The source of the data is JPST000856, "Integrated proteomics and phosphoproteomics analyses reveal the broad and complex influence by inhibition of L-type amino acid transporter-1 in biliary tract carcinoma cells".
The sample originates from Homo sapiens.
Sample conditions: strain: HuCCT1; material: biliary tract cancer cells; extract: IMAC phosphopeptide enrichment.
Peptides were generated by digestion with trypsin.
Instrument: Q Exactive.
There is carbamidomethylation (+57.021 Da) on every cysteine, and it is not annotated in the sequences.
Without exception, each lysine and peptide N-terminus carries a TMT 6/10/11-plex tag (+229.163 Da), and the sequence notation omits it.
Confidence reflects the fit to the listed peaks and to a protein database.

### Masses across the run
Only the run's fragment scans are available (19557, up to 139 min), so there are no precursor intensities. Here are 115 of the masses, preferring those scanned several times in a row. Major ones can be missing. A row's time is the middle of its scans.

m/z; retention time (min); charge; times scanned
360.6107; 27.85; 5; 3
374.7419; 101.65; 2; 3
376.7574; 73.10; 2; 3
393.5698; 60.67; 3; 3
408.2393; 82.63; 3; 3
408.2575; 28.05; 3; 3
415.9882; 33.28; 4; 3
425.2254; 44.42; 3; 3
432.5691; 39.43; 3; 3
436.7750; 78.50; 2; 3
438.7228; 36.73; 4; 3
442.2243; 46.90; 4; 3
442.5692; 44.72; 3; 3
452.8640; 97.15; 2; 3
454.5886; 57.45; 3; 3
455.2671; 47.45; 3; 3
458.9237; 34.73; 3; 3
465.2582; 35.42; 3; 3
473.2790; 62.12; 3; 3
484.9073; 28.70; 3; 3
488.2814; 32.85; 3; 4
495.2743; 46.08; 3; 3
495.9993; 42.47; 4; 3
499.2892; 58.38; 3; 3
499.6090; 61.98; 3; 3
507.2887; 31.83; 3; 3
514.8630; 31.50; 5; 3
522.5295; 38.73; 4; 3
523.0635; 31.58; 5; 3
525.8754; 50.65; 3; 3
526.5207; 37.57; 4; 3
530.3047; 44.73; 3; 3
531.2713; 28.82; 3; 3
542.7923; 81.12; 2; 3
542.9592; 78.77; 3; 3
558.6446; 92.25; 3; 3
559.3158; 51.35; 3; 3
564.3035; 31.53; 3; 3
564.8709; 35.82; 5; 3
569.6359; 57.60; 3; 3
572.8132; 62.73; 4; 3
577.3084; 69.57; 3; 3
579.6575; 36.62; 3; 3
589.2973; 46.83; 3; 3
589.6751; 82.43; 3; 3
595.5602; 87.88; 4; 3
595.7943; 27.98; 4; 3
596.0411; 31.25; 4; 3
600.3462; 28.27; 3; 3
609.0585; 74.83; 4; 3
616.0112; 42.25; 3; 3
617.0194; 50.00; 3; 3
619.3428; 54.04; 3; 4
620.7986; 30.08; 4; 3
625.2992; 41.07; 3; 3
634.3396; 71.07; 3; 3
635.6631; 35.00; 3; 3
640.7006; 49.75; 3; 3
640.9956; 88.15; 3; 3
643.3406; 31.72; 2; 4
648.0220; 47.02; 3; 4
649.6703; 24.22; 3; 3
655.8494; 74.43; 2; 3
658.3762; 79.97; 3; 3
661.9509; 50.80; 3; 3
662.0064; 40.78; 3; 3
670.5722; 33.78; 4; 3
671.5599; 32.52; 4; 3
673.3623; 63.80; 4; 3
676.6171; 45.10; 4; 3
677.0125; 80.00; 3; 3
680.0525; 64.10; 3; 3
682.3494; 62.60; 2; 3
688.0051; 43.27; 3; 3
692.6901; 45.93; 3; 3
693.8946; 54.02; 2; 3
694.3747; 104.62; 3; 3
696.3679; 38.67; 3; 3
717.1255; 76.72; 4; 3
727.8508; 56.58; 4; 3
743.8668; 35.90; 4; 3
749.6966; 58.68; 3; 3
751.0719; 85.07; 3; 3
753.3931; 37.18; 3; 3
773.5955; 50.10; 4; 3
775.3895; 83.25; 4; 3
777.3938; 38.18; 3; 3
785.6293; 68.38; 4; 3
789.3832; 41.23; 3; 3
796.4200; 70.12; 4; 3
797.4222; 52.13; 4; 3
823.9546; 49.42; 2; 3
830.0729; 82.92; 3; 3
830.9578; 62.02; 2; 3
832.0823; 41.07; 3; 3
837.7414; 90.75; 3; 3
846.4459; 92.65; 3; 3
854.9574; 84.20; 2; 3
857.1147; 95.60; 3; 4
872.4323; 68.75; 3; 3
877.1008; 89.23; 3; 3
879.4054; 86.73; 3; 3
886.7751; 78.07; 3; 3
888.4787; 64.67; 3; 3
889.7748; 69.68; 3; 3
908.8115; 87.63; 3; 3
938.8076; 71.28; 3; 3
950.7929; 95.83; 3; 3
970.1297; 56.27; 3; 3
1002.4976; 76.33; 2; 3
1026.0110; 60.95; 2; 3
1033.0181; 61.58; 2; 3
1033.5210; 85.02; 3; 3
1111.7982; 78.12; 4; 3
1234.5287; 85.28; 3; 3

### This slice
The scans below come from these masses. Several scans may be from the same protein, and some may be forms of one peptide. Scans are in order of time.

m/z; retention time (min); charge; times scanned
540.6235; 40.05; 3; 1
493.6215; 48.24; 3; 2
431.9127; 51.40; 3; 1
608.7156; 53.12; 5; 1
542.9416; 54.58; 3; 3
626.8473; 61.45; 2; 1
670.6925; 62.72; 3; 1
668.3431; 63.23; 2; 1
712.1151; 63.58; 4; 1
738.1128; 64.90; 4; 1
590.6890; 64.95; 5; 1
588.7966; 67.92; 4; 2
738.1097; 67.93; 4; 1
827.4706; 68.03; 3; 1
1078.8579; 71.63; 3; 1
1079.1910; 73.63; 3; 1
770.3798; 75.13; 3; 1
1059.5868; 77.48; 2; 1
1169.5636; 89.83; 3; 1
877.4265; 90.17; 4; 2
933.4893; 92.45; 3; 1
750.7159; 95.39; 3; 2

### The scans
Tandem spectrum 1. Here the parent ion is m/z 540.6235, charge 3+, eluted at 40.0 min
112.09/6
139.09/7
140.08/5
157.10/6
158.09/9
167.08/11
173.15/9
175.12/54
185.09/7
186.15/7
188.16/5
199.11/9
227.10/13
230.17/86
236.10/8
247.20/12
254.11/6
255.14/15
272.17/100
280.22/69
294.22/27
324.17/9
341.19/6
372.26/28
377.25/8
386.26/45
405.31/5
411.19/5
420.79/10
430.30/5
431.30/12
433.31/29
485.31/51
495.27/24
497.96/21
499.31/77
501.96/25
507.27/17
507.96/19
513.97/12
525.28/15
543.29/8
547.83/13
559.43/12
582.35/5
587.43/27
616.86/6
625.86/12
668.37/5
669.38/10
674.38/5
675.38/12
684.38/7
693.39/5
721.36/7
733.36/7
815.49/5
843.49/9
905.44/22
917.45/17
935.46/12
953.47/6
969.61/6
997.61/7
Peptide candidates:
1) KPEPSSPS(ph)PR (fairly confident)
Protein: Fibronectin type III domain-containing protein 1 (FNDC1, Q4ZHG4)
Peaks accounted for: 112.09 imm(R-NH3) | 158.09 y1-NH3 | 175.12 y1 | 230.17 intact tag | 255.14 y2-NH3 | 272.17 y2 | 294.22 b1^2 | 341.19 y3-H3PO4 | 411.19 internal-PEPS | 499.31 b5^2 | 507.96 p-H3PO4^3 | 525.28 y5-H3PO4 | 559.43 a1 | 582.35 b7-H2O^2 | 587.43 b1 | 625.86 b8-H3PO4^2 | 935.46 y9-H3PO4 | 969.61 a5 | 997.61 b5

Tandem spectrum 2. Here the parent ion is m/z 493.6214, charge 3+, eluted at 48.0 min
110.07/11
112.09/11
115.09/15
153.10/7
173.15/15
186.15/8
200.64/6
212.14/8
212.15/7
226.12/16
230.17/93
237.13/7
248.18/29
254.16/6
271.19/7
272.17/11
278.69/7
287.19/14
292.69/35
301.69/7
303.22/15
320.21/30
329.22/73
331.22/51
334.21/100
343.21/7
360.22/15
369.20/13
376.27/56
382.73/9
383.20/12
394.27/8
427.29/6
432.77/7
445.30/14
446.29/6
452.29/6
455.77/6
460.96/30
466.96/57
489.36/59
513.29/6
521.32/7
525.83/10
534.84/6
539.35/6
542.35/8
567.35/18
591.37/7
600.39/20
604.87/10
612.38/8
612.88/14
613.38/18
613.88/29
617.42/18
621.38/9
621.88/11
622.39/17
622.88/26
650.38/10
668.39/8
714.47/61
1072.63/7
Peptide candidates:
1) TPRT(ph)PQLK (confident)
Protein: La-related protein 1 (LARP1, Q6PKG0)
Peaks accounted for: 112.09 imm(R-NH3) | 226.12 internal-PQ | 230.17 intact tag | 254.16 internal-PR | 292.69 b3^2 | 303.22 a1 | 331.22 b1 | 334.21 b4-H3PO4^2 | 376.27 y1 | 382.73 b5-H3PO4^2 | 383.20 b4^2 | 460.96 p-H3PO4^3 | 489.36 y2 | 525.83 y7-H3PO4^2 | 567.35 b3-NH3 | 600.39 y3-NH3 | 617.42 y3 | 714.47 y4

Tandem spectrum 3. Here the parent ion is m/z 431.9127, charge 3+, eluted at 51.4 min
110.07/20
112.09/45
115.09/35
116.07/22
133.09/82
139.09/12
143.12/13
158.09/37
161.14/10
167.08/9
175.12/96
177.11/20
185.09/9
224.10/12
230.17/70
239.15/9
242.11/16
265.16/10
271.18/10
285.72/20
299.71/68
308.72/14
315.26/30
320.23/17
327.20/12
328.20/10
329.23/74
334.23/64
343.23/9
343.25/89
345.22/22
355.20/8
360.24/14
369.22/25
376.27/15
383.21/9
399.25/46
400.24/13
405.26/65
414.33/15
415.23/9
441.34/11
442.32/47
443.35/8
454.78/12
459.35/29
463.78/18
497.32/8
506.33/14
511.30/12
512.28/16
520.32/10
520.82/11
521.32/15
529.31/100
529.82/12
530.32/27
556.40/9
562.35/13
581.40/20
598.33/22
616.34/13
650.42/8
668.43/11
Peptide candidates:
1) LVRS(ph)PSGLR (confident)
Protein: Zinc finger FYVE domain-containing protein 21 (ZFYVE21, Q9BQ24)
Peaks accounted for: 112.09 imm(R-NH3) | 158.09 y1-NH3 | 167.08 internal-PS-H2O | 175.12 y1 | 185.09 internal-PS | 224.10 internal-PSG-H2O | 230.17 intact tag | 242.11 internal-PSG | 265.16 y5^2 | 271.18 y2-NH3 | 299.71 b3^2 | 315.26 a1 | 328.20 y3-NH3 | 334.23 b4-H3PO4^2 | 343.25 b1 | 345.22 y3 | 355.20 internal-PSGL | 383.21 b4^2 | 399.25 p-H3PO4^3 | 414.33 a2 | 415.23 y4-NH3 | 442.32 b2 | 454.78 b7-H3PO4^2 | 511.30 y5-H2O | 512.28 y5-NH3 | 529.31 y5 | 581.40 b3-NH3 | 598.33 y6-H3PO4

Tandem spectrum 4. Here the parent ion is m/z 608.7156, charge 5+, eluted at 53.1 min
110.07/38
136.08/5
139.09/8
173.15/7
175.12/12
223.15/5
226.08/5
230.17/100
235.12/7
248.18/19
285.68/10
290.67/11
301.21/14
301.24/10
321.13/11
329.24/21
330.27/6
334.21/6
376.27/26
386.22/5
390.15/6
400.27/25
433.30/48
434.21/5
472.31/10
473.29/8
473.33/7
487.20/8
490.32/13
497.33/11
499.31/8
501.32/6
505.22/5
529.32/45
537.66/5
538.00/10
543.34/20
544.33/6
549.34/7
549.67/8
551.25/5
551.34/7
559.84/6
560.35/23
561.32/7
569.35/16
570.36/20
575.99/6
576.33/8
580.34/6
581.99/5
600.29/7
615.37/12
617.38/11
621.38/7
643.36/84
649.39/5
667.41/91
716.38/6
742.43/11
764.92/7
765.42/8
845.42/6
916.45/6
Peptide candidates:
1) VAENVADKNEEPSS(ph)NHIPHGK (tentative)
2) VAENVADKNEEPS(ph)SNHIPHGK (tentative)
These differ only in where the modification sits.
Protein: Protein GOLM2 (GOLM2, Q6P4E1)
Peaks accounted for, taking the likeliest candidate: 110.07 imm(H) | 230.17 intact tag | 235.12 internal-PH | 285.68 y3^2 | 301.24 a1 | 329.24 b1 | 334.21 y4^2 | 376.27 y1 | 400.27 b2 | 433.30 y2 | 472.31 internal-KN | 473.29 internal-DK | 501.32 a3 | 529.32 b3 | 544.33 internal-ADK | 570.36 y3 | 615.37 a4 | 643.36 b4 | 649.39 y4-H2O | 667.41 y4 | 716.38 internal-DKNE | 742.43 b5 | 764.92 b10^2 | 765.42 b10^2 isotope

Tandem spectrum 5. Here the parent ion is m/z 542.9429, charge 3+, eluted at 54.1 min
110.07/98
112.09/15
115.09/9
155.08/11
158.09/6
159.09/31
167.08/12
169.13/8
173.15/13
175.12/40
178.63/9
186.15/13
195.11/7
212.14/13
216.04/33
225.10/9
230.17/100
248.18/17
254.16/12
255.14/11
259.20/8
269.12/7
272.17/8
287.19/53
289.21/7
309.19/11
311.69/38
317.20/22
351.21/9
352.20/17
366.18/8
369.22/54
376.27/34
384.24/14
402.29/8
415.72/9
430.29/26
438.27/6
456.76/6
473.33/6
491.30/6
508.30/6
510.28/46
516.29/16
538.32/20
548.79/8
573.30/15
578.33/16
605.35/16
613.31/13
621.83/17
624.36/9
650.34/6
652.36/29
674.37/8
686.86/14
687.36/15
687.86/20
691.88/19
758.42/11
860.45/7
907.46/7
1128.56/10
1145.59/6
Peptide candidates:
1) GPPGNWS(ph)PRPPR (confident)
Protein: Sequestosome-1 (SQSTM1, Q13501)
Peaks accounted for: 112.09 imm(R-NH3) | 158.09 y1-NH3 | 159.09 imm(W) | 175.12 y1 | 230.17 intact tag | 254.16 y2-H2O | 255.14 y2-NH3 | 259.20 a1 | 269.12 internal-PGN | 272.17 y2 | 287.19 b1 | 311.69 y5^2 | 351.21 y3-H2O | 352.20 y3-NH3 | 366.18 internal-PPGN | 369.22 y3 | 384.24 b2 | 508.30 y4-NH3 | 510.28 p-H3PO4^3 | 538.32 b4 | 573.30 y10-H3PO4^2 | 605.35 y5-NH3 | 621.83 y11-H3PO4^2 | 624.36 a5 | 652.36 b5 | 907.46 b7-H3PO4 | 1145.59 y10-H3PO4

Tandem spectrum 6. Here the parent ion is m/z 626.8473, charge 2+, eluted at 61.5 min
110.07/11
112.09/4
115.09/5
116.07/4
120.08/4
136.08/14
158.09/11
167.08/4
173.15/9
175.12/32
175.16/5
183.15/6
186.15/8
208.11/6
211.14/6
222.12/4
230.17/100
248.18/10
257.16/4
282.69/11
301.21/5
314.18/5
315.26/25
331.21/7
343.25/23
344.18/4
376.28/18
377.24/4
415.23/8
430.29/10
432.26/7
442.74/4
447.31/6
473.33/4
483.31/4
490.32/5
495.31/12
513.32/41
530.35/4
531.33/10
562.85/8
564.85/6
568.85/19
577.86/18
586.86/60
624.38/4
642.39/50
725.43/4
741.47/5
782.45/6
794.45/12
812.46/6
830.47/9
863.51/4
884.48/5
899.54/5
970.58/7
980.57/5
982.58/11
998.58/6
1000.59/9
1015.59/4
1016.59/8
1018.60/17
Peptide candidates:
1) IST(ph)PLTGVR (fairly confident)
Protein: Retinoblastoma-like protein 2 (RBL2, Q08999)
Peaks accounted for: 112.09 imm(R-NH3) | 158.09 y1-NH3 | 175.12 y1 | 230.17 intact tag | 257.16 y2-NH3 | 314.18 y3-NH3 | 315.26 a1 | 331.21 y3 | 343.25 b1 | 415.23 y4-NH3 | 430.29 b2 | 432.26 y4 | 513.32 b3-H3PO4 | 577.86 p-H3PO4^2 | 624.38 y6-H2O | 642.39 y6 | 725.43 y7-H3PO4 | 812.46 y8-H3PO4

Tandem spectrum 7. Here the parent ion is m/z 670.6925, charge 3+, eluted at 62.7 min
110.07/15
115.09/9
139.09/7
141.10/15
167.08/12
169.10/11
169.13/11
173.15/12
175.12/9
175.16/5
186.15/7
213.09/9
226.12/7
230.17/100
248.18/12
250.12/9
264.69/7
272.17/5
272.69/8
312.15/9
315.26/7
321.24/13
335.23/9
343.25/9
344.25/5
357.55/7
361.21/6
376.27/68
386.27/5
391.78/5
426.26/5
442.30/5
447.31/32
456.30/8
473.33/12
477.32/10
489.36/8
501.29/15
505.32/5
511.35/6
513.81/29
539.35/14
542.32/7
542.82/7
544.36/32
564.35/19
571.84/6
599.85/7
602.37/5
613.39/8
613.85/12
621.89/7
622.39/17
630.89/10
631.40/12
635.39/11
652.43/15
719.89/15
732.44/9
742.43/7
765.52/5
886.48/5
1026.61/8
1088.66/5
Peptide candidates:
1) RGILLEDGS(ph)ESPAK (leaning)
2) RGILLEDGSES(ph)PAK (doubtful)
These differ only in where the modification sits.
Protein: Retinoblastoma-like protein 2 (RBL2, Q08999)
Peaks accounted for, taking the likeliest candidate: 230.17 intact tag | 272.69 y3^2 | 335.23 b4^2 | 376.27 y1 | 386.27 b1 | 391.78 b5^2 | 426.26 b2-NH3 | 447.31 y2 | 456.30 b6^2 | 513.81 b7^2 | 539.35 b3-NH3 | 542.32 b8^2 | 542.82 b8^2 isotope | 544.36 y3 | 613.39 y4-H2O | 631.40 y4 | 652.43 b4-NH3 | 742.43 y5-H2O | 765.52 b5-NH3 | 886.48 y7-H3PO4 | 1026.61 b7

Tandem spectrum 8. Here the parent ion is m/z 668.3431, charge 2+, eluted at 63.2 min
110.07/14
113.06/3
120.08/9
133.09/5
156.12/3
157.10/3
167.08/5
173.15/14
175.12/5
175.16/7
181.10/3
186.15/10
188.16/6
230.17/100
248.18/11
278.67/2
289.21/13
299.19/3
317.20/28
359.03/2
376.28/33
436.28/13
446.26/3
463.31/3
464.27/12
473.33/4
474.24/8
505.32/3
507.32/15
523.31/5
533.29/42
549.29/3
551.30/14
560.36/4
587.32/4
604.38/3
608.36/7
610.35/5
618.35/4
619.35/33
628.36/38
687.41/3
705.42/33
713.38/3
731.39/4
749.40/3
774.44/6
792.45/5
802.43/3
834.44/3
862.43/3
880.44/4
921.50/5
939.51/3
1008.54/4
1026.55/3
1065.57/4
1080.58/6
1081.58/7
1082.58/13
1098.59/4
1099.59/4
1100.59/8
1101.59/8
Peptide candidates:
1) SFS(ph)PTMK (confident)
Protein: Protein strawberry notch homolog 1 (SBNO1, A3KN83)
Peaks accounted for: 120.08 imm(F) | 230.17 intact tag | 289.21 a1 | 317.20 b1 | 376.28 y1 | 436.28 a2 | 446.26 b2-H2O | 464.27 b2 | 507.32 y2 | 533.29 b3-H3PO4 | 608.36 y3 | 619.35 p-H3PO4^2 | 705.42 y4 | 731.39 b5-H3PO4 | 774.44 y5-H3PO4 | 862.43 b6-H3PO4 | 921.50 y6-H3PO4

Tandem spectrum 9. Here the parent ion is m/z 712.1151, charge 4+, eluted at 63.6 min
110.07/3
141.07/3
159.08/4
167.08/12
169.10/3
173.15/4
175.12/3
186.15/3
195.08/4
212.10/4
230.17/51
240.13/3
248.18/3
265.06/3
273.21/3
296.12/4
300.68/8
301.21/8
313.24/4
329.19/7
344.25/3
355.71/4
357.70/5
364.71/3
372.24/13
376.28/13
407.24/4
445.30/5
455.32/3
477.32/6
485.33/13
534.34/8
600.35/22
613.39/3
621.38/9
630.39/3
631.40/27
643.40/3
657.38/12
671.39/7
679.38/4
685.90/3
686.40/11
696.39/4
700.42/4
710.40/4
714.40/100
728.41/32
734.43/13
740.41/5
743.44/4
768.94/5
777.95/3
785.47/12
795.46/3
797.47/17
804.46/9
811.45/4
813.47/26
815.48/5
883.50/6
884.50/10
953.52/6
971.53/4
Peptide candidates:
1) AALDGGVASAAS(ph)PESKPS(ph)PGTK (tentative)
2) AALDGGVASAAS(ph)PES(ph)KPSPGTK (doubtful)
3) AALDGGVAS(ph)AASPESKPS(ph)PGTK (doubtful)
These differ only in where the modification sits.
Protein: Beta/gamma crystallin domain-containing protein 1 (CRYBG1, Q9Y4K1)
Peaks accounted for, taking the likeliest candidate: 141.07 internal-AS-H2O | 159.08 internal-AS | 230.17 intact tag | 265.06 internal-S(ph)P | 273.21 a1 | 301.21 b1 | 344.25 a2 | 372.24 b2 | 376.28 y1 | 445.30 internal-SK | 455.32 internal-KP | 477.32 y2 | 485.33 b3 | 534.34 y3 | 600.35 b4 | 613.39 y4-H2O | 621.38 y8-H3PO4^2 | 631.40 y4 | 657.38 b5 | 671.39 internal-PESK | 685.90 y9-H3PO4^2 | 686.40 a6 | 696.39 b6-H2O | 700.42 y5-H3PO4 | 714.40 b6 | 734.43 y10-H3PO4^2 | 785.47 a7 | 795.46 b7-H2O | 797.47 y6-H3PO4 | 813.47 b7 | 884.50 b8 | 953.52 b9-H2O | 971.53 b9

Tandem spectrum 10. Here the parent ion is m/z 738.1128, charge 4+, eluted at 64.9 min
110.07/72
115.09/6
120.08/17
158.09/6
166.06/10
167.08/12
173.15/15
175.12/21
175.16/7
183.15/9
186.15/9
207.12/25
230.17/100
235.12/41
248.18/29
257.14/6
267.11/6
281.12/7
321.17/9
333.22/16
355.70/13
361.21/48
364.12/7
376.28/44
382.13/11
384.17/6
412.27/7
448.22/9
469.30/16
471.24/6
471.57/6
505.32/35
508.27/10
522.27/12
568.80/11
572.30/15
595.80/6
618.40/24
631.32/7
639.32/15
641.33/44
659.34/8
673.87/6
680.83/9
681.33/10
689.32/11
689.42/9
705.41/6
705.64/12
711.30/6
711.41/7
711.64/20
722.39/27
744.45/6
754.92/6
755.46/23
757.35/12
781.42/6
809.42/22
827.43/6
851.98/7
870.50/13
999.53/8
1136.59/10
Peptide candidates:
1) MPNS(ph)PAPHFAM(ox)PPIHEDHLEK (confident)
Protein: Beta/gamma crystallin domain-containing protein 1 (CRYBG1, Q9Y4K1)
Peaks accounted for: 110.07 imm(H) | 120.08 imm(F) | 207.12 internal-PH-CO | 230.17 intact tag | 235.12 internal-PH | 267.11 internal-HE | 333.22 a1 | 361.21 b1 | 364.12 internal-HED-H2O | 376.28 y1 | 382.13 internal-HED | 505.32 y2 | 522.27 b8-H3PO4^2 | 568.80 y7^2 | 572.30 b3 | 595.80 b9-H3PO4^2 | 618.40 y3 | 631.32 b10-H3PO4^2 | 641.33 b4-H3PO4 | 673.87 y9^2 | 689.32 internal-PPIHED | 722.39 y10^2 | 755.46 y4 | 809.42 b6-H3PO4 | 999.53 y6 | 1136.59 y7

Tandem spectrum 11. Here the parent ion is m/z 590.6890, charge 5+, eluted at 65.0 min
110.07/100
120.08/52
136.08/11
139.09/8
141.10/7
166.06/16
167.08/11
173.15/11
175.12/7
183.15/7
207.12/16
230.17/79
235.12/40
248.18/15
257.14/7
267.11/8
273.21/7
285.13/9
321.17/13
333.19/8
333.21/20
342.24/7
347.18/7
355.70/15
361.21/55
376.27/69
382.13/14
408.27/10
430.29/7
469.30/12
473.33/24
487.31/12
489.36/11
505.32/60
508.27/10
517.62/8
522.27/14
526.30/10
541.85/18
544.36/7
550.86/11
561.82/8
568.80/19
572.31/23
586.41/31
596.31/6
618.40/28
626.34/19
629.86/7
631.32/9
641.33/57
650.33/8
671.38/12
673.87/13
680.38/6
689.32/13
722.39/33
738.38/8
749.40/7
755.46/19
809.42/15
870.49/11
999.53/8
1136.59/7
The same neutral mass as scan 10, in a different charge state and at about the same time. Recurring here: scan 10's y2, y3, y4, y6, y7, y7^2, y9^2 and y10^2.
Peptide candidates:
1) MPNS(ph)PAPHFAM(ox)PPIHEDHLEK (confident)
Protein: Beta/gamma crystallin domain-containing protein 1 (CRYBG1, Q9Y4K1)
Peaks accounted for: 110.07 imm(H) | 120.08 imm(F) | 207.12 internal-PH-CO | 230.17 intact tag | 235.12 internal-PH | 257.14 internal-HF-CO | 267.11 internal-HE | 285.13 internal-HF | 333.21 a1 | 361.21 b1 | 376.27 y1 | 382.13 internal-HED | 487.31 y2-H2O | 505.32 y2 | 522.27 b8-H3PO4^2 | 568.80 y7^2 | 572.31 b3 | 618.40 y3 | 631.32 b10-H3PO4^2 | 641.33 b4-H3PO4 | 673.87 y9^2 | 689.32 internal-PPIHED | 722.39 y10^2 | 738.38 b5-H3PO4 | 755.46 y4 | 809.42 b6-H3PO4 | 870.49 y5 | 999.53 y6 | 1136.59 y7

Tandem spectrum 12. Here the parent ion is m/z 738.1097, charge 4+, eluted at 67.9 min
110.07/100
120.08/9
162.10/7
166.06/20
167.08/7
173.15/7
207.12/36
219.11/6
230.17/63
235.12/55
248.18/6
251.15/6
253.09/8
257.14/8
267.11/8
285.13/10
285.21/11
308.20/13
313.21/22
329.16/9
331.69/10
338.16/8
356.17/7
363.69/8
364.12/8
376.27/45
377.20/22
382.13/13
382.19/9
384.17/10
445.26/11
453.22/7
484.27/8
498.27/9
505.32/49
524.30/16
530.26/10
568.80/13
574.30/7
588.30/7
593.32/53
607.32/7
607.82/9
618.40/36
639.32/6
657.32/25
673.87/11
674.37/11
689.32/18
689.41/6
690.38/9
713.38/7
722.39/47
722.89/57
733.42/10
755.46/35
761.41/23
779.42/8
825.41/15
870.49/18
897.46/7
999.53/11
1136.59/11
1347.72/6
Same neutral mass as scan 11, at another charge, but 3 min later. A modification may sit on another residue here, which would move the fragments between the two sites. The peaks in common include scan 11's y3, y4, y5, y6, y7, y7^2, y9^2 and y10^2.
Peptide candidates:
1) M(ox)PNS(ph)PAPHFAMPPIHEDHLEK (confident)
Protein: Beta/gamma crystallin domain-containing protein 1 (CRYBG1, Q9Y4K1)
Peaks accounted for: 110.07 imm(H) | 120.08 imm(F) | 207.12 internal-PH-CO | 219.11 internal-FA | 230.17 intact tag | 235.12 internal-PH | 251.15 internal-IH | 253.09 internal-DH | 257.14 internal-HF-CO | 267.11 internal-HE | 285.13 internal-HF | 308.20 internal-PPI | 356.17 internal-HFA | 364.12 internal-HED-H2O | 376.27 y1 | 377.20 b1 | 382.13 internal-HED | 382.19 internal-PHF | 445.26 internal-PPIH | 453.22 internal-APHF | 505.32 y2 | 524.30 b3-CH4SO | 530.26 b8-H3PO4^2 | 568.80 y7^2 | 574.30 internal-PPIHE | 588.30 b3 | 618.40 y3 | 639.32 b10-H3PO4^2 | 657.32 b4-H3PO4 | 673.87 y9^2 | 674.37 y9^2 isotope | 689.32 internal-PPIHED | 713.38 y10-H2O^2 | 722.39 y10^2 | 722.89 y10^2 isotope | 755.46 y4 | 825.41 b6-H3PO4 | 870.49 y5 | 999.53 y6 | 1136.59 y7

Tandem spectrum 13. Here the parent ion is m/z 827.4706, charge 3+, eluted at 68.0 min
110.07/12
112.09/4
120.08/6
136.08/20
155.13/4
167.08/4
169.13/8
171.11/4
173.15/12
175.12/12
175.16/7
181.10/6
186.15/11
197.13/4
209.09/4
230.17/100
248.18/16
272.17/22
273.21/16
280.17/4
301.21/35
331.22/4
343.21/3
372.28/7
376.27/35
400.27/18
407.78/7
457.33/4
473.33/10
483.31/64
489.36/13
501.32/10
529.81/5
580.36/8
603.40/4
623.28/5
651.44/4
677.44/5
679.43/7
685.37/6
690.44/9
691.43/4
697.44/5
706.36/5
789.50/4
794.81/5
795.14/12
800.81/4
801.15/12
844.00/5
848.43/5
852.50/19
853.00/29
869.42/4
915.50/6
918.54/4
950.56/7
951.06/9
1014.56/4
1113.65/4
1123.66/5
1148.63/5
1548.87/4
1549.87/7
Peptide candidates:
1) AVT(ph)PVPTKTEEVSNLK (fairly confident)
Protein: La-related protein 1 (LARP1, Q6PKG0)
Peaks accounted for: 230.17 intact tag | 273.21 a1 | 301.21 b1 | 372.28 a2 | 376.27 y1 | 400.27 b2 | 483.31 b3-H3PO4 | 489.36 y2 | 580.36 b4-H3PO4 | 603.40 y3 | 679.43 b5-H3PO4 | 690.44 y4 | 789.50 y5 | 794.81 p-H3PO4^3 | 795.14 p-H3PO4^3 isotope | 852.50 y11^2 | 853.00 y11^2 isotope | 915.50 internal-PTKTEE | 918.54 y6 | 950.56 y13^2 | 951.06 y13^2 isotope | 1148.63 y8

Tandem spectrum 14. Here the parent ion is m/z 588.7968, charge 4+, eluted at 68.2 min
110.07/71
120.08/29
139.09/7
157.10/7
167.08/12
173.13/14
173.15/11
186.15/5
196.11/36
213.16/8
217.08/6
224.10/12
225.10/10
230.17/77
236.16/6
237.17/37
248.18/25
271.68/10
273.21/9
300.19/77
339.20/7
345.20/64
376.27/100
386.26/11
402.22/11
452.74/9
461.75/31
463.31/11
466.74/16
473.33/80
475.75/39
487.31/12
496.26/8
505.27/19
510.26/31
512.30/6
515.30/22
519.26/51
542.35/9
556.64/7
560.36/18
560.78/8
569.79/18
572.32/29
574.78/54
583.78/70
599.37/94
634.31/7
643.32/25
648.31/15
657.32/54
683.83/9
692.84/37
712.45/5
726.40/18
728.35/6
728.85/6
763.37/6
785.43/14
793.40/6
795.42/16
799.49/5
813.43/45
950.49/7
Peptide candidates:
1) N(deam)GIGPGSHSEFAAS(ph)IGSPK (tentative)
Protein: Protein bicaudal C homolog 1 (BICC1, Q9H694), if the peptide is right
Peaks accounted for: 110.07 imm(H) | 120.08 imm(F) | 217.08 internal-SE | 225.10 internal-SH | 230.17 intact tag | 237.17 y2^2 | 271.68 y3-H2O^2 | 300.19 y4-H2O^2 | 345.20 b1 | 376.27 y1 | 402.22 b2 | 466.74 b8-H2O^2 | 473.33 y2 | 475.75 b8^2 | 487.31 a3 | 510.26 b9-H2O^2 | 515.30 b3 | 519.26 b9^2 | 542.35 y3-H2O | 560.36 y3 | 572.32 b4 | 574.78 b10-H2O^2 | 583.78 b10^2 | 599.37 y4-H2O | 648.31 b11-H2O^2 | 657.32 b11^2 | 683.83 b12-H2O^2 | 692.84 b12^2 | 712.45 y5-H2O | 726.40 b6 | 728.35 b13^2 | 728.85 b13^2 isotope | 785.43 a7 | 795.42 b7-H2O | 799.49 y6-H3PO4 | 813.43 b7 | 950.49 b8

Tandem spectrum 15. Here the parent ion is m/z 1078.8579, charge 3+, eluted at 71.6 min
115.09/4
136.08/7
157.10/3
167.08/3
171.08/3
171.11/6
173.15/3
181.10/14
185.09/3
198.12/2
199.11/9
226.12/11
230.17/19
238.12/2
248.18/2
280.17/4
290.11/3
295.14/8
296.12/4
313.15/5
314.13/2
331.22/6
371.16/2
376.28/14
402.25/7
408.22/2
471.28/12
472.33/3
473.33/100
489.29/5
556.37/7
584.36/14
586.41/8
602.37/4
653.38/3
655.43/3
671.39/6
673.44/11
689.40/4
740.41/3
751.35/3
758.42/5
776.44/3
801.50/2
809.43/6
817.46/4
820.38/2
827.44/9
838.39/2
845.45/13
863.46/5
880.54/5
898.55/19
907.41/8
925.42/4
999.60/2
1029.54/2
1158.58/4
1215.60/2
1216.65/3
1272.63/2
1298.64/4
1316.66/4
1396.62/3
Peptide candidates:
1) TASISSS(ph)PSEGTPTVGSYGCTPQSLPK (tentative)
2) TASISSSPS(ph)EGTPTVGSYGCTPQSLPK (doubtful)
3) TASISS(ph)SPSEGTPTVGSYGCTPQSLPK (doubtful)
These differ only in where the modification sits.
Protein: La-related protein 1 (LARP1, Q6PKG0)
Peaks accounted for, taking the likeliest candidate: 136.08 imm(Y) | 157.10 internal-VG | 167.08 internal-PS-H2O | 171.11 internal-TP-CO | 181.10 internal-TP-H2O | 185.09 internal-PS | 198.12 internal-PQ-CO | 199.11 internal-TP | 226.12 internal-PQ | 230.17 intact tag | 295.14 internal-PQS-H2O | 296.12 internal-PSE-H2O | 313.15 internal-PQS | 314.13 internal-PSE | 331.22 b1 | 371.16 internal-PSEG | 376.28 y1 | 402.25 b2 | 471.28 b3-H2O | 473.33 y2 | 489.29 b3 | 584.36 b4-H2O | 586.41 y3 | 602.37 b4 | 655.43 y4-H2O | 671.39 b5-H2O | 673.44 y4 | 689.40 b5 | 758.42 b6-H2O | 776.44 b6 | 801.50 y5 | 845.45 b7-H3PO4 | 880.54 y6-H2O | 898.55 y6 | 925.42 b7-H2O | 999.60 y7 | 1029.54 b9-H3PO4 | 1158.58 b10-H3PO4 | 1215.60 b11-H3PO4 | 1216.65 y9 | 1316.66 b12-H3PO4 | 1396.62 b12-H2O

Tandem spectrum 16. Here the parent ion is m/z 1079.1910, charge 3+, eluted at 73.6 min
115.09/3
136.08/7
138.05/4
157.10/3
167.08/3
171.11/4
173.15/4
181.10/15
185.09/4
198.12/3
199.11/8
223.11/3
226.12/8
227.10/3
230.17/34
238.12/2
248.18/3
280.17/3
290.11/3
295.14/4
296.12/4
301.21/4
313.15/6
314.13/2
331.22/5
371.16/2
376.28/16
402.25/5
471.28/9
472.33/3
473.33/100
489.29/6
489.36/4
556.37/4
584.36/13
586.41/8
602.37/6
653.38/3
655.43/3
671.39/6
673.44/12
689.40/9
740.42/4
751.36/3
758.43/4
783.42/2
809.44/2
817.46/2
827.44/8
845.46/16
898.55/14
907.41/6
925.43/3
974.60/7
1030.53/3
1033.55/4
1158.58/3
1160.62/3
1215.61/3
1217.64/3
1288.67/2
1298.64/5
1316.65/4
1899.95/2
Peptide candidates:
1) TASISSS(ph)PSEGTPTVGSYGCTPQSLPK at M+1 (tentative)
2) TASISS(ph)SPSEGTPTVGSYGCTPQSLPK at M+1 (doubtful)
3) TASIS(ph)SSPSEGTPTVGSYGCTPQSLPK at M+1 (doubtful)
These differ only in where the modification sits.
Protein: La-related protein 1 (LARP1, Q6PKG0)
Peaks accounted for, taking the likeliest candidate: 136.08 imm(Y) | 157.10 internal-VG | 167.08 internal-PS-H2O | 171.11 internal-TP-CO | 181.10 internal-TP-H2O | 185.09 internal-PS | 198.12 internal-PQ-CO | 199.11 internal-TP | 226.12 internal-PQ | 230.17 intact tag | 295.14 internal-PQS-H2O | 296.12 internal-PSE-H2O | 313.15 internal-PQS | 314.13 internal-PSE | 331.22 b1 | 371.16 internal-PSEG | 376.28 y1 | 402.25 b2 | 471.28 b3-H2O | 473.33 y2 | 489.29 b3 | 584.36 b4-H2O | 586.41 y3 | 602.37 b4 | 655.43 y4-H2O | 671.39 b5-H2O | 673.44 y4 | 689.40 b5 | 758.43 b6-H2O | 845.46 b7-H3PO4 | 898.55 y6 | 925.43 b7-H2O | 1158.58 b10-H3PO4 | 1215.61 b11-H3PO4 | 1316.65 b12-H3PO4

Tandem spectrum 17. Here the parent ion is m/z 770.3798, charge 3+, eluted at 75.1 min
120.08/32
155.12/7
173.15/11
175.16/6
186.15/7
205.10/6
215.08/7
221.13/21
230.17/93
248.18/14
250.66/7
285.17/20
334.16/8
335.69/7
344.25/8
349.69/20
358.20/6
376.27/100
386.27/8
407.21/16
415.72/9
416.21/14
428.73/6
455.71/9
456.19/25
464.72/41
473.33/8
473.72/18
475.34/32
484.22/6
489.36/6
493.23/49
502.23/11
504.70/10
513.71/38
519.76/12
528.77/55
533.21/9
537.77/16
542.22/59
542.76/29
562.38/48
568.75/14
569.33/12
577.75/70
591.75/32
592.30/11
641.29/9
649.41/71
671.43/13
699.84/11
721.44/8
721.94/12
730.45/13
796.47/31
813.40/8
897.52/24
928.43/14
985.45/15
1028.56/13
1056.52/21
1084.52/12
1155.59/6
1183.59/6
Peptide candidates:
1) RNS(ph)EDDGVVMTFSSVK (confident)
Protein: Protein AATF (AATF, Q9NY61)
Peaks accounted for: 120.08 imm(F) | 230.17 intact tag | 250.66 b2^2 | 285.17 b3-H3PO4^2 | 334.16 b3^2 | 349.69 b4-H3PO4^2 | 376.27 y1 | 386.27 b1 | 407.21 b5-H3PO4^2 | 456.19 b5^2 | 464.72 b6-H3PO4^2 | 475.34 y2 | 493.23 b7-H3PO4^2 | 504.70 b6-H2O^2 | 513.71 b6^2 | 533.21 b7-H2O^2 | 542.22 b7^2 | 542.76 b8-H3PO4^2 | 562.38 y3 | 569.33 b3-H3PO4 | 591.75 b8^2 | 592.30 b9-H3PO4^2 | 641.29 b9^2 | 649.41 y4 | 796.47 y5 | 813.40 b5-H3PO4 | 897.52 y6 | 928.43 b6-H3PO4 | 985.45 b7-H3PO4 | 1028.56 y7 | 1084.52 b8-H3PO4 | 1183.59 b9-H3PO4

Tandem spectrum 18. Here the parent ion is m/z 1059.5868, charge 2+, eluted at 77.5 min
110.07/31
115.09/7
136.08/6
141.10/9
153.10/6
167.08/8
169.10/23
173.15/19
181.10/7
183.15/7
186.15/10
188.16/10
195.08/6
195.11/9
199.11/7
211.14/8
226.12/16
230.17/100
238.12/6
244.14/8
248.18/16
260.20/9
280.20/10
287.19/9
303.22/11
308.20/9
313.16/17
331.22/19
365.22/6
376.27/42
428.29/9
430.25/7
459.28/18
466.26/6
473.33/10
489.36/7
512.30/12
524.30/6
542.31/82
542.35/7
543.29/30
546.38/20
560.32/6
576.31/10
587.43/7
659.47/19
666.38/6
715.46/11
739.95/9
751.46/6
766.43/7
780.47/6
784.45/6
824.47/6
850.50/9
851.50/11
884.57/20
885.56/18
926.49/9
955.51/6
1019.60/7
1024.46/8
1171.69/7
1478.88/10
Peptide candidates:
1) TQTPPLGQT(ph)PQLGLK at M+1 (leaning)
2) TQT(ph)PPLGQTPQLGLK at M+1 (doubtful)
3) TQTPPLGQT(ph)PQ(deam)LGLK (doubtful)
4) TQTPPLGQ(deam)T(ph)PQLGLK (doubtful)
Protein: Eukaryotic translation initiation factor 4 gamma 2 (EIF4G2, P78344)
Peaks accounted for, taking the likeliest candidate: 230.17 intact tag | 303.22 a1 | 308.20 internal-PPL | 331.22 b1 | 365.22 internal-PPLG | 376.27 y1 | 459.28 b2 | 489.36 y2 | 542.31 b3-H2O | 543.29 b3-NH3 | 546.38 y3 | 560.32 b3 | 659.47 y4 | 884.57 y6

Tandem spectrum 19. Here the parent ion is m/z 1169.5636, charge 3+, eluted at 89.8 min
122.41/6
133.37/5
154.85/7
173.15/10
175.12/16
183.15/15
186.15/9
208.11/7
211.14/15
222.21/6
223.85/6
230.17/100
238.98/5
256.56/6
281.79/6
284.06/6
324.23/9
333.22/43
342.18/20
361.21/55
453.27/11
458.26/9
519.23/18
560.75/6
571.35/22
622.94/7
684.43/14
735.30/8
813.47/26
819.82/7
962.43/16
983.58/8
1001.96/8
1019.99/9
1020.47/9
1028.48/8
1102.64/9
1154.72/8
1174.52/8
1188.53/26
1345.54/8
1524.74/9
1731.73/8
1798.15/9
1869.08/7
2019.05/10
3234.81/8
Peptide candidates:
1) MPLLELGGETT(ph)PPLSTERSPEAVGSECPSR (tentative)
2) MPLLELGGET(ph)TPPLSTERSPEAVGSECPSR (doubtful)
3) MPLLELGGETTPPLSTERS(ph)PEAVGSECPSR (doubtful)
These differ only in where the modification sits.
Protein: Beta/gamma crystallin domain-containing protein 1 (CRYBG1, Q9Y4K1)
Peaks accounted for, taking the likeliest candidate: 175.12 y1 | 183.15 internal-PL-CO | 211.14 internal-PL | 230.17 intact tag | 324.23 internal-PLL | 333.22 a1 | 342.18 y3-NH3 | 361.21 b1 | 453.27 internal-PLLE | 458.26 b2 | 519.23 y4 | 571.35 b3 | 684.43 b4 | 735.30 y6 | 813.47 b5 | 962.43 y9 | 983.58 b7 | 1019.99 y19-NH3^2 | 1028.48 y19^2 | 1188.53 y11 | 1524.74 y29-H3PO4^2

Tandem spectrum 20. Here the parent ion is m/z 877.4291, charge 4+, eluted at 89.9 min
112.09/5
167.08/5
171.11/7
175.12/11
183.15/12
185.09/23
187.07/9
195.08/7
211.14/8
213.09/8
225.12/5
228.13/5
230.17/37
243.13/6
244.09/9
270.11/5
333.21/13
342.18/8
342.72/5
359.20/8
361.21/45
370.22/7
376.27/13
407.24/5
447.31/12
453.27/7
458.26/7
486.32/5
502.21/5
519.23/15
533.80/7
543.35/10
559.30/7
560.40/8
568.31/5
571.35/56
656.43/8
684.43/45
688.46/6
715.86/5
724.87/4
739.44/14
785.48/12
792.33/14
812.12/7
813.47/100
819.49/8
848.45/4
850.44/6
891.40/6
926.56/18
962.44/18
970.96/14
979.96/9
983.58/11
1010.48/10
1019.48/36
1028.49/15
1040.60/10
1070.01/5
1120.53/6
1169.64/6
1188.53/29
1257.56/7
Peptide candidates:
1) MPLLELGGETTPPLSTERS(ph)PEAVGSECPSR (tentative)
2) MPLLELGGETT(ph)PPLSTERSPEAVGSECPSR (doubtful)
3) MPLLELGGETTPPLS(ph)TERSPEAVGSECPSR (doubtful)
These differ only in where the modification sits.
Protein: Beta/gamma crystallin domain-containing protein 1 (CRYBG1, Q9Y4K1)
Peaks accounted for, taking the likeliest candidate: 112.09 imm(R-NH3) | 167.08 internal-PS-H2O | 171.11 internal-LG | 175.12 y1 | 183.15 internal-PL-CO | 185.09 internal-PS | 187.07 internal-GE | 211.14 internal-PL | 225.12 internal-LE-H2O | 228.13 internal-LGG | 230.17 intact tag | 243.13 internal-LE | 244.09 internal-GGE | 333.21 a1 | 342.18 y3-NH3 | 359.20 y3 | 361.21 b1 | 453.27 internal-PLLE | 458.26 b2 | 502.21 y4-NH3 | 519.23 y4 | 543.35 a3 | 571.35 b3 | 656.43 a4 | 684.43 b4 | 785.48 a5 | 792.33 y7 | 813.47 b5 | 891.40 y8 | 926.56 b6 | 962.44 y9 | 970.96 y18-H3PO4^2 | 983.58 b7 | 1019.48 y19-H3PO4^2 | 1040.60 b8 | 1070.01 y20-H3PO4^2 | 1120.53 y21-H3PO4^2 | 1169.64 b9 | 1188.53 y11 | 1257.56 y12-H3PO4

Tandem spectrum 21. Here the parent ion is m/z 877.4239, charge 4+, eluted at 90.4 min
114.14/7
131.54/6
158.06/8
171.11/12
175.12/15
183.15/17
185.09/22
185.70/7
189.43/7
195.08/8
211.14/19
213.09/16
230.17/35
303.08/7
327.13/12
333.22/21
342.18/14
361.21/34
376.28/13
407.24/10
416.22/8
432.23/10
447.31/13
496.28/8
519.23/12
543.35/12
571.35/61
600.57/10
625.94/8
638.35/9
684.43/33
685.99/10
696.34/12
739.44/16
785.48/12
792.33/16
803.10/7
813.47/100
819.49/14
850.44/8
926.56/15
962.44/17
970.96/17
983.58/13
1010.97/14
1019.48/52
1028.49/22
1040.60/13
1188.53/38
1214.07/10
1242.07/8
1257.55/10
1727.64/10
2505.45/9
Peptide candidates:
1) MPLLELGGETTPPLSTERS(ph)PEAVGSECPSR (fairly confident)
Protein: Beta/gamma crystallin domain-containing protein 1 (CRYBG1, Q9Y4K1)
Peaks accounted for: 171.11 internal-LG | 175.12 y1 | 183.15 internal-PL-CO | 185.09 internal-PS | 211.14 internal-PL | 230.17 intact tag | 333.22 a1 | 342.18 y3-NH3 | 361.21 b1 | 519.23 y4 | 543.35 a3 | 571.35 b3 | 684.43 b4 | 785.48 a5 | 792.33 y7 | 813.47 b5 | 926.56 b6 | 962.44 y9 | 970.96 y18-H3PO4^2 | 983.58 b7 | 1019.48 y19-H3PO4^2 | 1040.60 b8 | 1188.53 y11 | 1242.07 y24-H3PO4^2 | 1257.55 y12-H3PO4

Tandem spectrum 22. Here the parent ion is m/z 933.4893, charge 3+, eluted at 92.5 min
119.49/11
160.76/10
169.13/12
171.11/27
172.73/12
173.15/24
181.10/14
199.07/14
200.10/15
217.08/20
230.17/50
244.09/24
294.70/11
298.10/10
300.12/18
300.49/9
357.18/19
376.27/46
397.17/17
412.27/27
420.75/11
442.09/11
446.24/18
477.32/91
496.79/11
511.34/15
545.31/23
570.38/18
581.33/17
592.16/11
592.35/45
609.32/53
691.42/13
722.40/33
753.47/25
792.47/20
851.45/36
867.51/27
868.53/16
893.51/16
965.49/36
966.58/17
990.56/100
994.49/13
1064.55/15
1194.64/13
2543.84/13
Peptide candidates:
1) S(ph)LVLENVTDTAQDIPTTVDTK (confident)
Protein: Beta/gamma crystallin domain-containing protein 1 (CRYBG1, Q9Y4K1)
Peaks accounted for: 199.07 internal-TD-H2O | 200.10 internal-AQ | 217.08 internal-TD | 230.17 intact tag | 244.09 internal-EN | 357.18 internal-LEN | 376.27 y1 | 397.17 b1 | 412.27 b2-H3PO4 | 477.32 y2 | 511.34 b3-H3PO4 | 581.33 a3 | 592.35 y3 | 609.32 b3 | 691.42 y4 | 722.40 b4 | 753.47 b5-H3PO4 | 792.47 y5 | 851.45 b5 | 867.51 b6-H3PO4 | 893.51 y6 | 965.49 b6 | 966.58 b7-H3PO4 | 990.56 y7 | 1064.55 b7

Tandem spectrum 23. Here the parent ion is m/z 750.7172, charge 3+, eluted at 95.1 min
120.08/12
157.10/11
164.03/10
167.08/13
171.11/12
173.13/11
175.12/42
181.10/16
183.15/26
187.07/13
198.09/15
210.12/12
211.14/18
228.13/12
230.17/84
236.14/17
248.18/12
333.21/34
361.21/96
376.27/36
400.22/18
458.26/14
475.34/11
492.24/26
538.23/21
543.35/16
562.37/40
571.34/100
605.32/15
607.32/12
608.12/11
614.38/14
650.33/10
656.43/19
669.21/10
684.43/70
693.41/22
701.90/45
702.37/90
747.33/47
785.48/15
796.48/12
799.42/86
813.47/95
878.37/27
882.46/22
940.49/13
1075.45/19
Against scan 21, this peptide measures about 1256.54 Da lighter. Recurring here: that scan's b1, b3, b4, b5 and y1.
Peptide candidates:
1) MPLLELGGETT(ph)PPLSTER (fairly confident)
2) MPLLELGGET(ph)TPPLSTER (doubtful)
These differ only in where the modification sits.
Protein: Beta/gamma crystallin domain-containing protein 1 (CRYBG1, Q9Y4K1)
Peaks accounted for, taking the likeliest candidate: 171.11 internal-LG | 175.12 y1 | 183.15 internal-PL-CO | 187.07 internal-GE | 211.14 internal-PL | 228.13 internal-LGG | 230.17 intact tag | 333.21 a1 | 361.21 b1 | 400.22 y7^2 | 458.26 b2 | 492.24 y4 | 543.35 a3 | 571.34 b3 | 605.32 y5 | 656.43 a4 | 684.43 b4 | 702.37 y6 | 785.48 a5 | 799.42 y7 | 813.47 b5 | 882.46 y8-H3PO4

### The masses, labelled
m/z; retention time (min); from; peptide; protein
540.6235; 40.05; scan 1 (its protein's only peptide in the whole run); KPEPSSPS(ph)PR; FNDC1 (rests on one peptide)
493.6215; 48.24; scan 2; TPRT(ph)PQLK; LARP1
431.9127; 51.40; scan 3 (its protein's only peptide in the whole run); LVRS(ph)PSGLR; ZFYVE21 (rests on one peptide)
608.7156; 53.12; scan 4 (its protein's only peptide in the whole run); VAENVADKNEEPSS(ph)NHIPHGK (site uncertain); GOLM2 (rests on one peptide)
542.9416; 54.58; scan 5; GPPGNWS(ph)PRPPR; SQSTM1
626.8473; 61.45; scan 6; IST(ph)PLTGVR; RBL2
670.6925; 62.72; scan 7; RGILLEDGS(ph)ESPAK (site uncertain); RBL2
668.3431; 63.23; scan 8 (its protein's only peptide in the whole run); SFS(ph)PTMK; SBNO1 (rests on one peptide)
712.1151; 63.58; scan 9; AALDGGVASAAS(ph)PESKPS(ph)PGTK (site uncertain); CRYBG1
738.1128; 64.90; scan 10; MPNS(ph)PAPHFAM(ox)PPIHEDHLEK; CRYBG1
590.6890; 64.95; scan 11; MPNS(ph)PAPHFAM(ox)PPIHEDHLEK; CRYBG1
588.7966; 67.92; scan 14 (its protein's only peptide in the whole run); N(deam)GIGPGSHSEFAAS(ph)IGSPK (only a guess); BICC1, if the peptide is right (rests on one peptide)
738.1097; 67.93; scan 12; M(ox)PNS(ph)PAPHFAMPPIHEDHLEK; CRYBG1
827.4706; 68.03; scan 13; AVT(ph)PVPTKTEEVSNLK; LARP1
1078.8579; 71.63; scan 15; TASISSS(ph)PSEGTPTVGSYGCTPQSLPK (site uncertain); LARP1
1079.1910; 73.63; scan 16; TASISSS(ph)PSEGTPTVGSYGCTPQSLPK at M+1 (site uncertain); LARP1
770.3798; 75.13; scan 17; RNS(ph)EDDGVVMTFSSVK; AATF
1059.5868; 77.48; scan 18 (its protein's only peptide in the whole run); TQTPPLGQT(ph)PQLGLK at M+1 (modification uncertain); EIF4G2 (rests on one peptide)
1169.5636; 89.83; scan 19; MPLLELGGETT(ph)PPLSTERSPEAVGSECPSR (site uncertain); CRYBG1
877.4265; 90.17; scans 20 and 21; MPLLELGGETTPPLSTERS(ph)PEAVGSECPSR; CRYBG1
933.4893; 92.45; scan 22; S(ph)LVLENVTDTAQDIPTTVDTK; CRYBG1
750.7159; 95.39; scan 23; MPLLELGGETT(ph)PPLSTER (site uncertain); CRYBG1

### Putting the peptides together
- Scans 2, 13, 15 and 16: 3 peptides of La-related protein 1 (LARP1, Q6PKG0). These scans cover residues 524-539, 785-792 and 845-871 of its 1096 residues.
- Scans 6 and 7: 2 peptides of Retinoblastoma-like protein 2 (RBL2, Q08999). These scans cover residues 399-407 and 1102-1115 of its 1139 residues.
- Scans 9, 10, 11, 12, 19, 20, 21, 22 and 23: 5 peptides of Beta/gamma crystallin domain-containing protein 1 (CRYBG1, Q9Y4K1). These scans cover residues 472-493, 825-845, 923-952 and 1130-1150 of its 2131 residues.